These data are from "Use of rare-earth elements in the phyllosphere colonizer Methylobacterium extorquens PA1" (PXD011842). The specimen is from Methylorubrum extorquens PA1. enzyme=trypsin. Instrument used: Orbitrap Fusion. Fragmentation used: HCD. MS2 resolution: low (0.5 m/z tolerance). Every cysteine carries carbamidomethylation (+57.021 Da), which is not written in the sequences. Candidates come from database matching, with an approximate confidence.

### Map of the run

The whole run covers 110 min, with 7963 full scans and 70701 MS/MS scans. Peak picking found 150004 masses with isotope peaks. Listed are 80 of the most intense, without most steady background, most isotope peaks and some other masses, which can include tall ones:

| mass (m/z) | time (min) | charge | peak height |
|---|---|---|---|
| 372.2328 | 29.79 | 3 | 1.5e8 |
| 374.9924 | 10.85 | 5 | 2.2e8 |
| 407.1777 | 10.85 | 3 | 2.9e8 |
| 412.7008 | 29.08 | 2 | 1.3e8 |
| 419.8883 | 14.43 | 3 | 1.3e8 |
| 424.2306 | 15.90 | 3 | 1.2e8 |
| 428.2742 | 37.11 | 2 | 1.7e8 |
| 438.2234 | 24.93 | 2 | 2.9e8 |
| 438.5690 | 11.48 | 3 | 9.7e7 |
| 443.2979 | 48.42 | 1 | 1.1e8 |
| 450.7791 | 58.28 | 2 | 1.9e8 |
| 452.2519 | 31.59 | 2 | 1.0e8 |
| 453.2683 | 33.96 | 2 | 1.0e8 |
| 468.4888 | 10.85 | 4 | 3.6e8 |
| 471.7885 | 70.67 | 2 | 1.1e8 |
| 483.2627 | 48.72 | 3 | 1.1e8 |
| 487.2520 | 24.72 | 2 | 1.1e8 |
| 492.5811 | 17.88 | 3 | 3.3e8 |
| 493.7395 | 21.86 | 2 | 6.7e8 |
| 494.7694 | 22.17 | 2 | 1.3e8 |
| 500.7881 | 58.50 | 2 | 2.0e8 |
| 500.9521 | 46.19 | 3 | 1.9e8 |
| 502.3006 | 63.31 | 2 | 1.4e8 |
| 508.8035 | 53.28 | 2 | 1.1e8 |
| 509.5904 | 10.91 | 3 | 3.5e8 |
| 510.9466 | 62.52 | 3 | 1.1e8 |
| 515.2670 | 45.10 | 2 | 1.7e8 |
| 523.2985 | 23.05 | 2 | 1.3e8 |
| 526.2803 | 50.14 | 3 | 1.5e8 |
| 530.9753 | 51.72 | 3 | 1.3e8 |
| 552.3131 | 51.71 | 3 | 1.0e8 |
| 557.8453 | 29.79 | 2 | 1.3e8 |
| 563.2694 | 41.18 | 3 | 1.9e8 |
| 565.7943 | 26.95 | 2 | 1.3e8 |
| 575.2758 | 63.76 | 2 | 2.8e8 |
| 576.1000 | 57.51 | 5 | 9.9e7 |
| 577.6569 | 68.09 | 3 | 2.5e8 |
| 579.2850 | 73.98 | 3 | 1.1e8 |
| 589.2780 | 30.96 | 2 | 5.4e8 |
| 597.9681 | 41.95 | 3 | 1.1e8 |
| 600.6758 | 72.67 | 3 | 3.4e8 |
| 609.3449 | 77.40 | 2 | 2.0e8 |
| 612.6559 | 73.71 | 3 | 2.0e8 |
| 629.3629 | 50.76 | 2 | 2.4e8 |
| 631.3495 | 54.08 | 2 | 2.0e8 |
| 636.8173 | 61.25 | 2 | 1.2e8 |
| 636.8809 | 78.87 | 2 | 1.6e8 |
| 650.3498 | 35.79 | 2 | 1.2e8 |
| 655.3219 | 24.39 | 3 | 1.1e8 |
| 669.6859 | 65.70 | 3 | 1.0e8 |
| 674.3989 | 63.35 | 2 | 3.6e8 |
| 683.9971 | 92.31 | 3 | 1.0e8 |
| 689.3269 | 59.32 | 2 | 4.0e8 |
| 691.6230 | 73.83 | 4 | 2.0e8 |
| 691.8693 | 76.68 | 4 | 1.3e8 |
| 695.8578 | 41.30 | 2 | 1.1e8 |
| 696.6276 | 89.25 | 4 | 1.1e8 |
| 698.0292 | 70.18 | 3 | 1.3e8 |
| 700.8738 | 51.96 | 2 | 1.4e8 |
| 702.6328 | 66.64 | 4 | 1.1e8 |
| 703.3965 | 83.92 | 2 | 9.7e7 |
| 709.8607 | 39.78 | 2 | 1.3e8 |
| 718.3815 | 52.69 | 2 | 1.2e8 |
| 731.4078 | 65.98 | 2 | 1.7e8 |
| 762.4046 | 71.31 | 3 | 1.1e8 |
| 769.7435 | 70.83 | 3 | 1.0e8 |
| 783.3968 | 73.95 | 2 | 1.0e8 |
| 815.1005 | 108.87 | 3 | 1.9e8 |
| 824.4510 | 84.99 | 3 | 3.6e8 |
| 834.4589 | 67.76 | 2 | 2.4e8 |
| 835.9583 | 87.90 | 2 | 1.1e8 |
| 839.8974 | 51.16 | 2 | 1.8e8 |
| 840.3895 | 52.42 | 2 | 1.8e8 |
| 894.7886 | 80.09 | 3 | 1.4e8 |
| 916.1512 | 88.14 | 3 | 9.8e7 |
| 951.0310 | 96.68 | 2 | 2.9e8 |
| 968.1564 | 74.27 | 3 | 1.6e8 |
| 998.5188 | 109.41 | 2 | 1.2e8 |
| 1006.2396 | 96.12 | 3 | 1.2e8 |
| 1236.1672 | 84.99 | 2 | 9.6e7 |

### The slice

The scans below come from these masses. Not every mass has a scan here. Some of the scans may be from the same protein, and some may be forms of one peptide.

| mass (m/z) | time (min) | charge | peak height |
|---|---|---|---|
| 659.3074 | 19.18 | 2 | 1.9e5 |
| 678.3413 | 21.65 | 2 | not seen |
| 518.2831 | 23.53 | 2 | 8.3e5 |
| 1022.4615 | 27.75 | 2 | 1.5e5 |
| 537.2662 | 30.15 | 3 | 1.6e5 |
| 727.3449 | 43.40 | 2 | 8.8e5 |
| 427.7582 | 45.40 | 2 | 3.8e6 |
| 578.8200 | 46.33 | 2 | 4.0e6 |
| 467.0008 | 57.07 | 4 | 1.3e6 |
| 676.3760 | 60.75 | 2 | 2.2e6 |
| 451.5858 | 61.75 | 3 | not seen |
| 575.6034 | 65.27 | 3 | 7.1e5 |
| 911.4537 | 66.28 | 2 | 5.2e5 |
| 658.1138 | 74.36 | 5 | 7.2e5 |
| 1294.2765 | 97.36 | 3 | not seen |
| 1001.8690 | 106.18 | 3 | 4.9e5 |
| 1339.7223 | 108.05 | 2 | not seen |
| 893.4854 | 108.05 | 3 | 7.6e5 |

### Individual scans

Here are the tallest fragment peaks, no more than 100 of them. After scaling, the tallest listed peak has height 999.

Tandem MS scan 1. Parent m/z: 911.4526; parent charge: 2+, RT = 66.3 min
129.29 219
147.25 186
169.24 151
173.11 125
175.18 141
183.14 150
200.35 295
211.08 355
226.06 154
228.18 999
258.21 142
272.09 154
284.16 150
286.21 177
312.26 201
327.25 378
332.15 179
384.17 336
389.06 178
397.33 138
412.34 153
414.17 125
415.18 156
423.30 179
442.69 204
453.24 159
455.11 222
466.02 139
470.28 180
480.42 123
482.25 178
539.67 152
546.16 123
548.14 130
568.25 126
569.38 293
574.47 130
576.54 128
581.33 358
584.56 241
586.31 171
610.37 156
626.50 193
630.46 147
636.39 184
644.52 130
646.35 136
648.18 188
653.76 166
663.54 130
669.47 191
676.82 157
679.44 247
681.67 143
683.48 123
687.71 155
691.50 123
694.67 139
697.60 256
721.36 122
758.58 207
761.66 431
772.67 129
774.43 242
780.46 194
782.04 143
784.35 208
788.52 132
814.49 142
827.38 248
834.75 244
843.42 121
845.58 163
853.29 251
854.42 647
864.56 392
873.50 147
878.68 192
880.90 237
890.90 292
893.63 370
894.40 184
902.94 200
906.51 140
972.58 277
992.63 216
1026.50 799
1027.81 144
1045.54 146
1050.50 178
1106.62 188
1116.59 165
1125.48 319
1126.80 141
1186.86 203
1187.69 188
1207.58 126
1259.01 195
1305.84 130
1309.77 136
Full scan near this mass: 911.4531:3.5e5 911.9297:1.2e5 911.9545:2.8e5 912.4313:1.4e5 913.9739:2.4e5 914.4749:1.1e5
Proposed sequence: unknown

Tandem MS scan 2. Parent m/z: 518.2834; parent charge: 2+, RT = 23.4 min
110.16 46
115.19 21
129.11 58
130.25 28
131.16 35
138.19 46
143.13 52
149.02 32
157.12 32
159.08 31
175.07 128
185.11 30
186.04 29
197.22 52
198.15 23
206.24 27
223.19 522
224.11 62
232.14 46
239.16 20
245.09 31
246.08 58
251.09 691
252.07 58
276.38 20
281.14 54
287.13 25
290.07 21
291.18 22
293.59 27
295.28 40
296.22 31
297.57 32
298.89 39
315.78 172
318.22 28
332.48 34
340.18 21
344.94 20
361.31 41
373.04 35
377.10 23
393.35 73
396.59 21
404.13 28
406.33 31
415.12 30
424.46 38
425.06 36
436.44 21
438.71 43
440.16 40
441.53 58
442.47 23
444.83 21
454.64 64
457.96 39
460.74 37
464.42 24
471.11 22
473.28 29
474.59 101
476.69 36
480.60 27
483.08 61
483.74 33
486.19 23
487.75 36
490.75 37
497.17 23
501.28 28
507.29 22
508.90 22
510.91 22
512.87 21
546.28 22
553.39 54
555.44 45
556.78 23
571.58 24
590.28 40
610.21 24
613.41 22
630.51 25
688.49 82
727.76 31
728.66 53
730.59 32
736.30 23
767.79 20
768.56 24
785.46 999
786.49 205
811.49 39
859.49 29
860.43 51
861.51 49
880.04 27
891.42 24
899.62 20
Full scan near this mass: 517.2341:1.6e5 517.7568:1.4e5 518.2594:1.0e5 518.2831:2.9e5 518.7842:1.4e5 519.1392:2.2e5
Proposed sequence: HLPVVEEGR, 0.99
Annotation: 175.07 y1; 223.19 a2; 232.14 y2; 251.09 b2; 361.31 y3; 546.28 b5; 688.49 y6; 785.46 y7

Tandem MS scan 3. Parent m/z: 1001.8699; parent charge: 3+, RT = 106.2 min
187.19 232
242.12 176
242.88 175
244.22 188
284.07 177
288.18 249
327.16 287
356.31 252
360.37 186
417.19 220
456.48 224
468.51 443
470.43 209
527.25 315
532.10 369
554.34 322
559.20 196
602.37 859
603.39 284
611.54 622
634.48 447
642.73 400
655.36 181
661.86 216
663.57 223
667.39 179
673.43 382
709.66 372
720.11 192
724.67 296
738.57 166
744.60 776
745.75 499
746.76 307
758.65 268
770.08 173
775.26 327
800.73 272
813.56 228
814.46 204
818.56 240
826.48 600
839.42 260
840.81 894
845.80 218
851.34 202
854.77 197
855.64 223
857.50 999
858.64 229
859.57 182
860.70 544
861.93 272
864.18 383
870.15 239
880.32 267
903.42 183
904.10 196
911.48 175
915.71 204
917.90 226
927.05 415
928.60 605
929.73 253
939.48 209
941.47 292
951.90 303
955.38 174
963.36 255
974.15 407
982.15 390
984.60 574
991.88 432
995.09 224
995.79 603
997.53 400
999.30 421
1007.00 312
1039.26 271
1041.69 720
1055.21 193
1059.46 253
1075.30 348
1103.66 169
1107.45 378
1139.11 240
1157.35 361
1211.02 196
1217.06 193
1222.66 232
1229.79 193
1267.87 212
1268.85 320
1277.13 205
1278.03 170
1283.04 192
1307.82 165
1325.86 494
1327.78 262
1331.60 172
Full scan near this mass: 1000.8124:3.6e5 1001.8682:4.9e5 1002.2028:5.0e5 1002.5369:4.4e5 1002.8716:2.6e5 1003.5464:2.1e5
Proposed sequence: ASDDRPLALTLGDPSGIGPEIALAAWQLR, 0.99
Annotation: 288.18 y2; 470.43 b9++; 527.25 b5-H2O; 602.37 y4; 603.39 y4 isotope; 634.48 y11++; 663.57 b13++; 673.43 y5; 744.60 y6; 826.48 b8; 840.81 b17++; 857.50 y7; 858.64 y7 isotope; 928.60 y8; 929.73 y8 isotope; 939.48 b9; 982.15 b20++; 1041.69 y9; 1267.87 y11; 1307.82 y12-NH3 or b13-H2O; 1325.86 b13

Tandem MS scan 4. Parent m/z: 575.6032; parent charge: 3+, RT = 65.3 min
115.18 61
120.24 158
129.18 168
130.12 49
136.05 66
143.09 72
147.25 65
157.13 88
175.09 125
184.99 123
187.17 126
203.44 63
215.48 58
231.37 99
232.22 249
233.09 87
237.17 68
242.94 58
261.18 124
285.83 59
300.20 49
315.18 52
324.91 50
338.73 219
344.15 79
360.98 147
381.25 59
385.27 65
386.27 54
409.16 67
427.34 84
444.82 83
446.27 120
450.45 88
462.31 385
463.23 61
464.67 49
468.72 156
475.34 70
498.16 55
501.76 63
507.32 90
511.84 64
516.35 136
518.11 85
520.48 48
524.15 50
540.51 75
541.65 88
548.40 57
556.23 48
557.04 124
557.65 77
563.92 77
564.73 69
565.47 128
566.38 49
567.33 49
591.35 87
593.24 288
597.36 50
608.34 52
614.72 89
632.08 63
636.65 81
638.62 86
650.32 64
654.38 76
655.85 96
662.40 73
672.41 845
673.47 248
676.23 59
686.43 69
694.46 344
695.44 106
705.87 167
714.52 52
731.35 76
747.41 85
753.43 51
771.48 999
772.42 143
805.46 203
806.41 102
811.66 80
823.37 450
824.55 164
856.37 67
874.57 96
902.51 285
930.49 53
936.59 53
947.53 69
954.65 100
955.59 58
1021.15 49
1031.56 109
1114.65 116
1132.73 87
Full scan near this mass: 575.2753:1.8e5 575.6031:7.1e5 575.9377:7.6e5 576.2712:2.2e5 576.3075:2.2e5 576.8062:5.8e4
Proposed sequence: RASIEDVMETMTEGR, 0.99
Annotation: 129.18 a1; 157.13 y1-H2O; 175.09 y1; 232.22 y2; 315.18 b3; 462.31 y4; 463.23 y4 isotope; 507.32 b9-H2O++; 516.35 b9++; 593.24 y5; 654.38 b6-H2O; 672.41 b6; 673.47 b6 isotope; 694.46 y6; 695.44 y6 isotope; 705.87 y12++; 747.41 b13++; 771.48 b7; 772.42 b7 isotope; 823.37 y7; 824.55 y7 isotope; 902.51 b8; 954.65 y8; 955.59 y8 isotope; 1031.56 b9; 1132.73 b10

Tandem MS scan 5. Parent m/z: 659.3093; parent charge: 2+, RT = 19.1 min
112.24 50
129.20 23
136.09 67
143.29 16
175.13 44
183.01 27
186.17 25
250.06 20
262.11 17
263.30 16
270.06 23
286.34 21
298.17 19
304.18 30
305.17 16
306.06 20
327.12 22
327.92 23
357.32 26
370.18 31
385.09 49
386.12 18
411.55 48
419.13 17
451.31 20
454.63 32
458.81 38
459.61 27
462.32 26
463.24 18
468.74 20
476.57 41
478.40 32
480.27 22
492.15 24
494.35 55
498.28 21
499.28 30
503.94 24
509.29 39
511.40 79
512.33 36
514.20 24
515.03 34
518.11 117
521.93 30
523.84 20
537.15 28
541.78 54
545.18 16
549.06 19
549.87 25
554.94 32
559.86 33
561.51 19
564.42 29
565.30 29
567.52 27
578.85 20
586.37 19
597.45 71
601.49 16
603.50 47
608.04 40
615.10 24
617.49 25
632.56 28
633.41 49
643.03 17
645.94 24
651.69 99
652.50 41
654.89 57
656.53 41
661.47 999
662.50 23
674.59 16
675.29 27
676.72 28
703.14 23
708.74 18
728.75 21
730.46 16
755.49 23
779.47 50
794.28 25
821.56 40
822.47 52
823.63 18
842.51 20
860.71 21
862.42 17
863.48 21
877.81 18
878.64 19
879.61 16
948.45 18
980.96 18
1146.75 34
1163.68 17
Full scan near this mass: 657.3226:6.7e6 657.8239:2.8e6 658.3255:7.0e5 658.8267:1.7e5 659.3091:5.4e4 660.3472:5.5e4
Proposed sequence: MPVQDALSDADR, 0.30
Annotation: 175.13 y1; 755.49 b7

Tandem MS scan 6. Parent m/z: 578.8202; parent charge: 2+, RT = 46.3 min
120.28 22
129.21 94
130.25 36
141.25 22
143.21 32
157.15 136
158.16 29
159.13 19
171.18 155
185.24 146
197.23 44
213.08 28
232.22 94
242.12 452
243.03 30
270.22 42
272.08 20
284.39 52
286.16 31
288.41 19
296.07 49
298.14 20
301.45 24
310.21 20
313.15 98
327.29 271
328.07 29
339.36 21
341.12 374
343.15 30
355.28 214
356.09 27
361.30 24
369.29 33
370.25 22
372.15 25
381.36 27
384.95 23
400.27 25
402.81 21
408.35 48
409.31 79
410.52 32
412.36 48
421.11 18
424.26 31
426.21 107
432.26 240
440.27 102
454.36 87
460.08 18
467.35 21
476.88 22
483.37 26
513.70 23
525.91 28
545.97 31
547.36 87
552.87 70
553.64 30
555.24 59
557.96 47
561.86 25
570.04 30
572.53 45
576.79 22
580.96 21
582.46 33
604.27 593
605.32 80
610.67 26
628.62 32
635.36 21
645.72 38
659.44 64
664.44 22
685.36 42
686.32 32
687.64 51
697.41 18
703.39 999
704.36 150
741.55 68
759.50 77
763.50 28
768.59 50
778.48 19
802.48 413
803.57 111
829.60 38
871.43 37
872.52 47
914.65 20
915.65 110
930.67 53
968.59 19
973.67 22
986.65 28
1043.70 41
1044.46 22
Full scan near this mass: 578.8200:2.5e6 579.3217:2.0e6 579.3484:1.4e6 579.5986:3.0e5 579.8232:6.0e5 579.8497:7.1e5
Proposed sequence: IGALVVGDAEGR, 0.99
Annotation: 143.21 a2; 157.15 y1-H2O; 171.18 b2; 232.22 y2; 242.12 b3; 327.29 a4; 355.28 b4; 356.09 b4 isotope; 361.30 y3; 432.26 y4; 454.36 b5; 547.36 y5; 582.46 a7; 604.27 y6; 605.32 y6 isotope; 685.36 y7-H2O; 703.39 y7; 704.36 y7 isotope; 778.48 b9-H2O; 802.48 y8; 803.57 y8 isotope; 915.65 y9; 968.59 y10-H2O; 986.65 y10

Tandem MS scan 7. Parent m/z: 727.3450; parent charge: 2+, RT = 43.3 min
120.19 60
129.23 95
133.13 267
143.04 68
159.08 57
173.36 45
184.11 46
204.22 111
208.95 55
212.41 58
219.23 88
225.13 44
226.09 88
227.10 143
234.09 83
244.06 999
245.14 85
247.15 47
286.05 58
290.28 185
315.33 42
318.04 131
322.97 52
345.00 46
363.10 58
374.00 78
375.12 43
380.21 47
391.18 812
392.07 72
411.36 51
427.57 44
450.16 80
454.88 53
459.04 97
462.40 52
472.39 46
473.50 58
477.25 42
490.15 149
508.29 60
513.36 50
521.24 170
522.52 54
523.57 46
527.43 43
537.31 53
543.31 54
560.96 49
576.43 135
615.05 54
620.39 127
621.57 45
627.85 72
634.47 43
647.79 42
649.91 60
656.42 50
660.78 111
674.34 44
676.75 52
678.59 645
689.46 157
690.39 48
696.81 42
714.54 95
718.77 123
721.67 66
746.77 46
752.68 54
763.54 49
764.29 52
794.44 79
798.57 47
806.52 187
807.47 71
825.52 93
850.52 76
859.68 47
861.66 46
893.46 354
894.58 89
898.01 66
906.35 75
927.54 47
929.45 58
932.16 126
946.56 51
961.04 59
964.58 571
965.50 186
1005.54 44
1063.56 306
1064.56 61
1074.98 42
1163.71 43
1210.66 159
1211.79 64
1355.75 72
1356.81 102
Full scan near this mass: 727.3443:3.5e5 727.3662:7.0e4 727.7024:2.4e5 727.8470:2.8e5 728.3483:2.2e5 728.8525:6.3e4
Proposed sequence: DQFVASDAVASESK, 0.99
Annotation: 120.19 F immonium; 129.23 y1-H2O; 226.09 b2-H2O; 227.10 b2-NH3; 234.09 y2; 244.06 b2; 391.18 b3; 392.07 b3 isotope; 450.16 y4; 472.39 b4-H2O; 490.15 b4; 521.24 y5; 543.31 b5-H2O; 620.39 y6; 621.57 y6 isotope; 674.34 y7-NH3; 806.52 y8; 807.47 y8 isotope; 893.46 y9; 894.58 y9 isotope; 946.56 y10-H2O; 964.58 y10; 965.50 y10 isotope; 1063.56 y11; 1064.56 y11 isotope; 1210.66 y12; 1211.79 y12 isotope

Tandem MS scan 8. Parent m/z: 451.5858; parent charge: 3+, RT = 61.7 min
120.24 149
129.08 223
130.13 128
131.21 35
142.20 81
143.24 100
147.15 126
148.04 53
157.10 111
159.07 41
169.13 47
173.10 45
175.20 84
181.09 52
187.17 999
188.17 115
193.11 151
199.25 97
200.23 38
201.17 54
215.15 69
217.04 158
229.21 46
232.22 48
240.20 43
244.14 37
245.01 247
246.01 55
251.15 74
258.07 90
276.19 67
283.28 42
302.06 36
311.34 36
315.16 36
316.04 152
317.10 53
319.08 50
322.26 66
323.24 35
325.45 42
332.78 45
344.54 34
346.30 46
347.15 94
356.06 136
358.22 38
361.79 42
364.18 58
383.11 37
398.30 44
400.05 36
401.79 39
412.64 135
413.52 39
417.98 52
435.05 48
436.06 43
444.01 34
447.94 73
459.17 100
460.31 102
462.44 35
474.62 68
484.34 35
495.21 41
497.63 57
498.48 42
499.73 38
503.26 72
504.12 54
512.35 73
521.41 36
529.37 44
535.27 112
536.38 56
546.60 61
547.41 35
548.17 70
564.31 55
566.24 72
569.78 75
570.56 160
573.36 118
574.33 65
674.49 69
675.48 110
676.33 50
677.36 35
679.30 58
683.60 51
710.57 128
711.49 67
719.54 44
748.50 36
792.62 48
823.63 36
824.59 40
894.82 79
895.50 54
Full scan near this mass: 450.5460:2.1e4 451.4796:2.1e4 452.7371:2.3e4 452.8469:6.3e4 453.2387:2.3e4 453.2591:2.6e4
Proposed sequence: TIDEAIHLLAEK, 0.99
Annotation: 129.08 y1-H2O; 147.15 y1; 187.17 a2; 215.15 b2; 258.07 y2-H2O; 276.19 y2; 347.15 y3; 356.06 y6++; 459.17 b4; 460.31 y4; 573.36 y5; 710.57 y6; 711.49 y6 isotope

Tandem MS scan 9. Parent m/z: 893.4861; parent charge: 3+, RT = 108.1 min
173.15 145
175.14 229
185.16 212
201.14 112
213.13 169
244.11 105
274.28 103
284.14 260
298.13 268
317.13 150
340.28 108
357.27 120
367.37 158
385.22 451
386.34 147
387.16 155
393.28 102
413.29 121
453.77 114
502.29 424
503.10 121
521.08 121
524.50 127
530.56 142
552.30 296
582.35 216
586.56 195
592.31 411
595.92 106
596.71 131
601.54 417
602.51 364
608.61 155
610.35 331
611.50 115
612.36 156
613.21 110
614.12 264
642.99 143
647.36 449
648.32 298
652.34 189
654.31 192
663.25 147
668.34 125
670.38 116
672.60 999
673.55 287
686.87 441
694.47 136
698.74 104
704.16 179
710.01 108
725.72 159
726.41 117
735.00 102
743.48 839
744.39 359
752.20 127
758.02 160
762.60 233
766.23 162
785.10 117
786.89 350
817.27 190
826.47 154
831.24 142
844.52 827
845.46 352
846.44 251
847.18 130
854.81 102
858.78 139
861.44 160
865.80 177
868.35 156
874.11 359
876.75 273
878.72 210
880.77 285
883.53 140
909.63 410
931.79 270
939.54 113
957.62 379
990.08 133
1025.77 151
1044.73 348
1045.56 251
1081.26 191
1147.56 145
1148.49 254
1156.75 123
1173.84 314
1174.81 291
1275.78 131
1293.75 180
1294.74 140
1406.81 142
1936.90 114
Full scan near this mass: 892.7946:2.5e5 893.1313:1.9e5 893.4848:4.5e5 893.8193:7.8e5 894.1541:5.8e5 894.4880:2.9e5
Proposed sequence: VIATPGAPDSANAGAIVESITAAVDLVR, 0.99
Annotation: 175.14 y1; 185.16 a2; 213.13 b2; 274.28 y2; 284.14 b3; 357.27 a4; 367.37 b4-H2O; 385.22 b4; 386.34 b4 isotope; 387.16 y3; 502.29 y4; 503.10 y4 isotope; 592.31 b7-H2O; 601.54 y5; 610.35 b7; 611.50 b7 isotope; 647.36 b15++; 672.60 y6; 673.55 y6 isotope; 704.16 b16++; 726.41 y7-NH3; 743.48 y7; 744.39 y7 isotope; 826.47 y8-H2O; 844.52 y8; 845.46 y8 isotope; 861.44 b19++; 909.63 b10; 939.54 y9-H2O; 957.62 y9; 1044.73 y10; 1045.56 y10 isotope; 1147.56 y24++ or b13-H2O; 1156.75 y11-NH3; 1173.84 y11; 1174.81 y11 isotope; 1293.75 b15; 1294.74 b15 isotope; 1406.81 b16

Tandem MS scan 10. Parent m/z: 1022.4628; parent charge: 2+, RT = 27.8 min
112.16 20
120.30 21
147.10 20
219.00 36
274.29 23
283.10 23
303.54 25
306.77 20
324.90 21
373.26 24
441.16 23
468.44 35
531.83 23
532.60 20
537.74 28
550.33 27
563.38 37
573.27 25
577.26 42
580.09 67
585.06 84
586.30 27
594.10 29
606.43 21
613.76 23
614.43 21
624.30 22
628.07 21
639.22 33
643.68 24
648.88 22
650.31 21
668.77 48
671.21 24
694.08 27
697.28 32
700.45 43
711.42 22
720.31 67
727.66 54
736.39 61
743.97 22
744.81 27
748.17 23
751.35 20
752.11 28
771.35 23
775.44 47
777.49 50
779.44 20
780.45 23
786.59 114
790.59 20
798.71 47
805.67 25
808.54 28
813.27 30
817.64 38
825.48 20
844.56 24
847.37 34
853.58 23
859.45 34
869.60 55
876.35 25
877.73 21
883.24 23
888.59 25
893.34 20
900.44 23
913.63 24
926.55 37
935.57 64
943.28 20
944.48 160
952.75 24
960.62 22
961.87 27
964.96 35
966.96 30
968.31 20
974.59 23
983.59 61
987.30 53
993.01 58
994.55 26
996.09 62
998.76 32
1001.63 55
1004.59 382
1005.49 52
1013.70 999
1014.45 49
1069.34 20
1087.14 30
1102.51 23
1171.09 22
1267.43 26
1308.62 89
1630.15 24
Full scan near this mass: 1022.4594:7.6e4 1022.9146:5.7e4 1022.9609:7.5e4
Proposed sequence: no reliable match

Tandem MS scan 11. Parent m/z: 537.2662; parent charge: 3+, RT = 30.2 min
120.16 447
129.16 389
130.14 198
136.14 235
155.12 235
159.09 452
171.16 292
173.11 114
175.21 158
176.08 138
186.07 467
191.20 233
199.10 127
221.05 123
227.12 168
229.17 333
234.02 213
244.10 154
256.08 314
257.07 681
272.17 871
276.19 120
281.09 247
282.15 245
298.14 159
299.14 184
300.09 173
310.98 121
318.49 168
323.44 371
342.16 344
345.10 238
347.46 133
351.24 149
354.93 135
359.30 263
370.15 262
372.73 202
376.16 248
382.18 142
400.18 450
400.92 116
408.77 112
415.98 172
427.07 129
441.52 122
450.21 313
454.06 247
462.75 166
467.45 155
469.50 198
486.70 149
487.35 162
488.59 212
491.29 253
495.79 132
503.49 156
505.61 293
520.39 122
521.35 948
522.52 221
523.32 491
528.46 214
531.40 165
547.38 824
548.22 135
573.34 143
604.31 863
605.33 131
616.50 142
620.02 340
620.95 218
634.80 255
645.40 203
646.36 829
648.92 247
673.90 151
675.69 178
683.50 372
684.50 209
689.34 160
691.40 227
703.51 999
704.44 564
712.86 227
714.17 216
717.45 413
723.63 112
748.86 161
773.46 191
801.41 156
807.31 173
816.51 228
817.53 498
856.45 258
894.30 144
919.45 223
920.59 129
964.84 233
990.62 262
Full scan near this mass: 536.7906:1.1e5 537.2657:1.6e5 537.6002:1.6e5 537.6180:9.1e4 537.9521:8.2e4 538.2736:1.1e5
Relative to scan 7, this peptide measures about 156.10 Da heavier. The peaks in common include that scan's y2, y4 and y5. Shifted by that mass: that scan's b2 to 400.18 (b3 here), b3 to 547.38 (b4 here), b4 to 646.36 (b5 here).
Proposed sequence: RDQFVASDAVASESK, 0.99
Annotation: 120.16 F immonium; 129.16 a1 or y1-H2O; 234.02 y2; 244.10 a2; 272.17 b2; 359.30 b6++; 382.18 b3-H2O; 400.18 b3; 450.21 y4; 495.79 b9++; 521.35 y5; 522.52 y5 isotope; 531.40 parent-H2O+++; 547.38 b4; 548.22 b4 isotope; 646.36 b5; 691.40 y7; 717.45 b6; 919.45 b8; 920.59 b8 isotope; 990.62 b9

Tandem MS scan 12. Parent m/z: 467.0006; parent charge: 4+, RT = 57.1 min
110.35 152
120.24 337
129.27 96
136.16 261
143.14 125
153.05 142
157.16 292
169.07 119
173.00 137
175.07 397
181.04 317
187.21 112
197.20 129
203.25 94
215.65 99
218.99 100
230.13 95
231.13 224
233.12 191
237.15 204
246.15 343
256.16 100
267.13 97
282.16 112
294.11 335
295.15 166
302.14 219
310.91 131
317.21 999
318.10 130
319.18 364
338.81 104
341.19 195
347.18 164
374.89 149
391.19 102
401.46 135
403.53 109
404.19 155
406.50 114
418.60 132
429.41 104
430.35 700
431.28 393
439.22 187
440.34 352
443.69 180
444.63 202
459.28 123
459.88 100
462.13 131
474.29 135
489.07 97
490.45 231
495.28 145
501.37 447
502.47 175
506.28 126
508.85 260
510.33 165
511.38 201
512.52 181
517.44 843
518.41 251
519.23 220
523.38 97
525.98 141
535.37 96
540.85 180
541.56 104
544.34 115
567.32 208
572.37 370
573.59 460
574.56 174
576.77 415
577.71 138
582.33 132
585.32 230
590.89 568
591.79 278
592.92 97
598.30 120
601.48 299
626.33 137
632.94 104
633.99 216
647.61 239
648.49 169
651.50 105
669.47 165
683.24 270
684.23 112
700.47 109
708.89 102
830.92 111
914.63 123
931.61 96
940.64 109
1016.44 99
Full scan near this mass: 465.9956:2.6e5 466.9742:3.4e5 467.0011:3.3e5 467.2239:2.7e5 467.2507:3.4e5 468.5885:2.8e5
Proposed sequence: VGFAHPGHTEFLAALAAR, 0.99
Annotation: 120.24 F immonium; 157.16 b2; 175.07 y1; 246.15 y2; 317.21 y3; 430.35 y4; 501.37 y5; 502.47 y5 isotope; 517.44 b10++; 572.37 y6; 590.89 b11++; 647.61 b12++

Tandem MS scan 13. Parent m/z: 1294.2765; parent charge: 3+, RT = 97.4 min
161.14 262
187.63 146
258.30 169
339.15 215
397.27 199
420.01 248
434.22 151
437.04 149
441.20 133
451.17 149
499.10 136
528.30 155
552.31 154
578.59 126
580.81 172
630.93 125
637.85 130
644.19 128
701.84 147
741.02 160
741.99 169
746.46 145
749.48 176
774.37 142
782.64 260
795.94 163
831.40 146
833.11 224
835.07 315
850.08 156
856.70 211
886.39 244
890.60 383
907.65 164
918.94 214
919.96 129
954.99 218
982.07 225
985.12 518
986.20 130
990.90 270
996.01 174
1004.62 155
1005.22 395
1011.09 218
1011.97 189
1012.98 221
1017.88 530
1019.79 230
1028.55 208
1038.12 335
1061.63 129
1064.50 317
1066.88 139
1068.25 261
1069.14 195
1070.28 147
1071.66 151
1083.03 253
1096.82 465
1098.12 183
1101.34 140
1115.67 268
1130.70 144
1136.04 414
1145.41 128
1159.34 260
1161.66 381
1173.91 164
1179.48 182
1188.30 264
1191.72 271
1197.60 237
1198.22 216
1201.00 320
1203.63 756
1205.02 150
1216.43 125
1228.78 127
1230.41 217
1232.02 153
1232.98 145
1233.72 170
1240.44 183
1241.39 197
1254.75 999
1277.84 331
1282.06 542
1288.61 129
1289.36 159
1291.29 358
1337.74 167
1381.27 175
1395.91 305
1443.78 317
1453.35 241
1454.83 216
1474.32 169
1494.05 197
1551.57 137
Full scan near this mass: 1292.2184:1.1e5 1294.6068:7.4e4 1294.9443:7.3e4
Proposed sequence: no confident match

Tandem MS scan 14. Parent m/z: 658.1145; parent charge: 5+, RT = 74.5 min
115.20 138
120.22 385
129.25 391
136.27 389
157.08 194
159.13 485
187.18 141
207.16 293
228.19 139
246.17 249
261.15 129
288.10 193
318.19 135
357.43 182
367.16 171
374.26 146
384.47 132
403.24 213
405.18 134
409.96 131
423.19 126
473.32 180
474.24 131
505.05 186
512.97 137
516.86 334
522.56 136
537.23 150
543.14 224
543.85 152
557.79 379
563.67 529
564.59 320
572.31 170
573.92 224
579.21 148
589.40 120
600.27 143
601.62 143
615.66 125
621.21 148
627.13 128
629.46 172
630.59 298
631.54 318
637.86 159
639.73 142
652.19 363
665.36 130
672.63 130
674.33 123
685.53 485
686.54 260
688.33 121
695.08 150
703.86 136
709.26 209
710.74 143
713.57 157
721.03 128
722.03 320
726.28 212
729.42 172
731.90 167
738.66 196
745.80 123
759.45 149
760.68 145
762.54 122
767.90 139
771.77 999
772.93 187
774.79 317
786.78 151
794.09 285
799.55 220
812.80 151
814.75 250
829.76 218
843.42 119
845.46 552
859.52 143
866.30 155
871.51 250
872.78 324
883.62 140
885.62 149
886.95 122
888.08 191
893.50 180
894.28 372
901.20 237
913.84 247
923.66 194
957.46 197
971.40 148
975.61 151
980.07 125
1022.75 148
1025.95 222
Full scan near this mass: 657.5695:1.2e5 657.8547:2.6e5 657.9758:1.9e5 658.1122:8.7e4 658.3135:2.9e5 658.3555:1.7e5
Proposed sequence: no peptide assigned

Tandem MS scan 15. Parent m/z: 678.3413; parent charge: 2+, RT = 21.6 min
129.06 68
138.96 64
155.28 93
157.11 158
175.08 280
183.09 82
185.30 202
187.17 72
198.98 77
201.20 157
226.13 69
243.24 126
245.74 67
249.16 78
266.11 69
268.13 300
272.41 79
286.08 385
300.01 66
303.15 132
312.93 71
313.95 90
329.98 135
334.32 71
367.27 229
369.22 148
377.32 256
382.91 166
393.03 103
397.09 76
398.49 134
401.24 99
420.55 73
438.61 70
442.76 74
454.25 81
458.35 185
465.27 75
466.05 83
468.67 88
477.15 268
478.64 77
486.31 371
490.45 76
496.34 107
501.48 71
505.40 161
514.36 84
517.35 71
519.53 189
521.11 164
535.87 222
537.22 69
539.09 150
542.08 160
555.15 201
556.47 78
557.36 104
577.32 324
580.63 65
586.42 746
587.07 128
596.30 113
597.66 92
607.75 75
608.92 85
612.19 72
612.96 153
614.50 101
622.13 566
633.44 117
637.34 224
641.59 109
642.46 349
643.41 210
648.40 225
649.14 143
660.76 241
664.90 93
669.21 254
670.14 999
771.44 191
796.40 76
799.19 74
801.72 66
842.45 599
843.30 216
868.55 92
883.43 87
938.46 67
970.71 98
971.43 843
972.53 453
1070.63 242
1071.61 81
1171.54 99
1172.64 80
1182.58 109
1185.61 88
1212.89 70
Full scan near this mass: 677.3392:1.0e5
Proposed sequence: IATVEAEHQAMR, 0.99
Annotation: 157.11 a2 or y1-H2O; 175.08 y1; 185.30 b2; 268.13 b3-H2O; 286.08 b3; 367.27 b4-H2O; 377.32 y3; 486.31 y8++ or a5; 496.34 b5-H2O; 505.40 y4; 514.36 b5; 535.87 y9++; 586.42 y10++; 622.13 y11++; 642.46 y5; 771.44 y6; 842.45 y7; 843.30 y7 isotope; 971.43 y8; 972.53 y8 isotope; 1070.63 y9; 1071.61 y9 isotope; 1171.54 y10; 1172.64 y10 isotope

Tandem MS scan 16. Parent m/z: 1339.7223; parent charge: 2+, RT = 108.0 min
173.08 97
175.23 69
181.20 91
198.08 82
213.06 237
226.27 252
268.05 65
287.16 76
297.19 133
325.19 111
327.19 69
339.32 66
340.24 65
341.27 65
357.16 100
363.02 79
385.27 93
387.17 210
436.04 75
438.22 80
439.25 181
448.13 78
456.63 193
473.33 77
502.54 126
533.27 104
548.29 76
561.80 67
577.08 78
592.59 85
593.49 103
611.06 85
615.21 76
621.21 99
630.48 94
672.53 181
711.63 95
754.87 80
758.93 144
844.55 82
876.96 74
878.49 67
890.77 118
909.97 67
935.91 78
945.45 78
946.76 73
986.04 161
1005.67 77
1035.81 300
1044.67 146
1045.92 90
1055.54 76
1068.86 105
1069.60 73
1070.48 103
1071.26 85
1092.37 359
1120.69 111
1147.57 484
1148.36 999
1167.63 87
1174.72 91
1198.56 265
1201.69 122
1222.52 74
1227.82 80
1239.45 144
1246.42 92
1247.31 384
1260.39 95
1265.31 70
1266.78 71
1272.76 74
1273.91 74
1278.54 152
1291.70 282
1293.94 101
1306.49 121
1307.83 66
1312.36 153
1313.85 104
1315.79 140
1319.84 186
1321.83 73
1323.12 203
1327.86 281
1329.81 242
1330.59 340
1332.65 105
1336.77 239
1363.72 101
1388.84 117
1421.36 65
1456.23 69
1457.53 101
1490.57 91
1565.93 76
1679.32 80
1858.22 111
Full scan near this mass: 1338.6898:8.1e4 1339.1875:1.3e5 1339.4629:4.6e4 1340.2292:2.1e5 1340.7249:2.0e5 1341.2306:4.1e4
Same neutral mass as scan 9, at another charge and at about the same time. Shared peaks include that scan's b2, b4, y1, y3, y6, y8 and y10.
Proposed sequence: VIATPGAPDSANAGAIVESITAAVDLVR, 0.99
Annotation: 175.23 y1; 213.06 b2; 357.16 a4; 385.27 b4; 387.17 y3; 672.53 y6; 844.55 y8; 1044.67 y10; 1070.48 y22++; 1147.57 b13-H2O or y24++; 1222.52 b14; 1272.76 y12; 1273.91 y12 isotope; 1330.59 parent-H2O++; 1388.84 b16-H2O

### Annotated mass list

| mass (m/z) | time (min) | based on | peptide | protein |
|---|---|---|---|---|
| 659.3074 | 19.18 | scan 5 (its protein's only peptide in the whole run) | MPVQDALSDADR (only a guess) | Iron-sulfur cluster-binding domain-containing protein (A0AAX3WE31), if the peptide is right (rests on one peptide) |
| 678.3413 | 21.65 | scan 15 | IATVEAEHQAMR | CBS domain-containing protein (A0AAX3WL81) |
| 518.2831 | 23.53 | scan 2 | HLPVVEEGR | CBS domain-containing protein (A0AAX3WL81) |
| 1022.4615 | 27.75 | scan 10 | no label | - |
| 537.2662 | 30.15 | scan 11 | RDQFVASDAVASESK | DUF3313 domain-containing protein (A0A1P8QRK5) |
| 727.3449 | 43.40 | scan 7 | DQFVASDAVASESK | DUF3313 domain-containing protein (A0A1P8QRK5) |
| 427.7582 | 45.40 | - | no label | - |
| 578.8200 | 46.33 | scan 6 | IGALVVGDAEGR | CBS domain-containing protein (A0AAX3WL81) |
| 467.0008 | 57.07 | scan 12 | VGFAHPGHTEFLAALAAR | pdxA |
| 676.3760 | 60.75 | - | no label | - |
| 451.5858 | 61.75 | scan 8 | TIDEAIHLLAEK | CBS domain-containing protein (A0AAX3WL81) |
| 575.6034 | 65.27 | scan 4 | RASIEDVMETMTEGR | CBS domain-containing protein (A0AAX3WL81) |
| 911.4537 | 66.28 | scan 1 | no label | - |
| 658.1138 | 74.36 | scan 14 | no label | - |
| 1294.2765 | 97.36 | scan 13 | no label | - |
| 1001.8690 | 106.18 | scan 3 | ASDDRPLALTLGDPSGIGPEIALAAWQLR | pdxA |
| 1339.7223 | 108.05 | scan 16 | VIATPGAPDSANAGAIVESITAAVDLVR | pdxA |
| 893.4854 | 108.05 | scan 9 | VIATPGAPDSANAGAIVESITAAVDLVR | pdxA |

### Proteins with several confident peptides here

- Scans 2, 4, 6, 8 and 15: 5 peptides of CBS domain-containing protein (KEC54_12770, A0AAX3WL81, Methylorubrum extorquens). These scans cover residues 22-33, 35-46, 86-100, 103-111 and 126-137 of its 143 residues.
- Scans 3, 9, 12 and 16: 3 peptides of 4-hydroxythreonine-4-phosphate dehydrogenase (pdxA, A9VXC3, Methylorubrum extorquens). These scans cover residues 2-30, 87-114 and 134-151 of its 349 residues.
- Scans 7 and 11: 2 peptides of DUF3313 domain-containing protein (KEC54_18850, A0A1P8QRK5, Methylorubrum extorquens). These scans cover residues 41-55 of its 295 residues.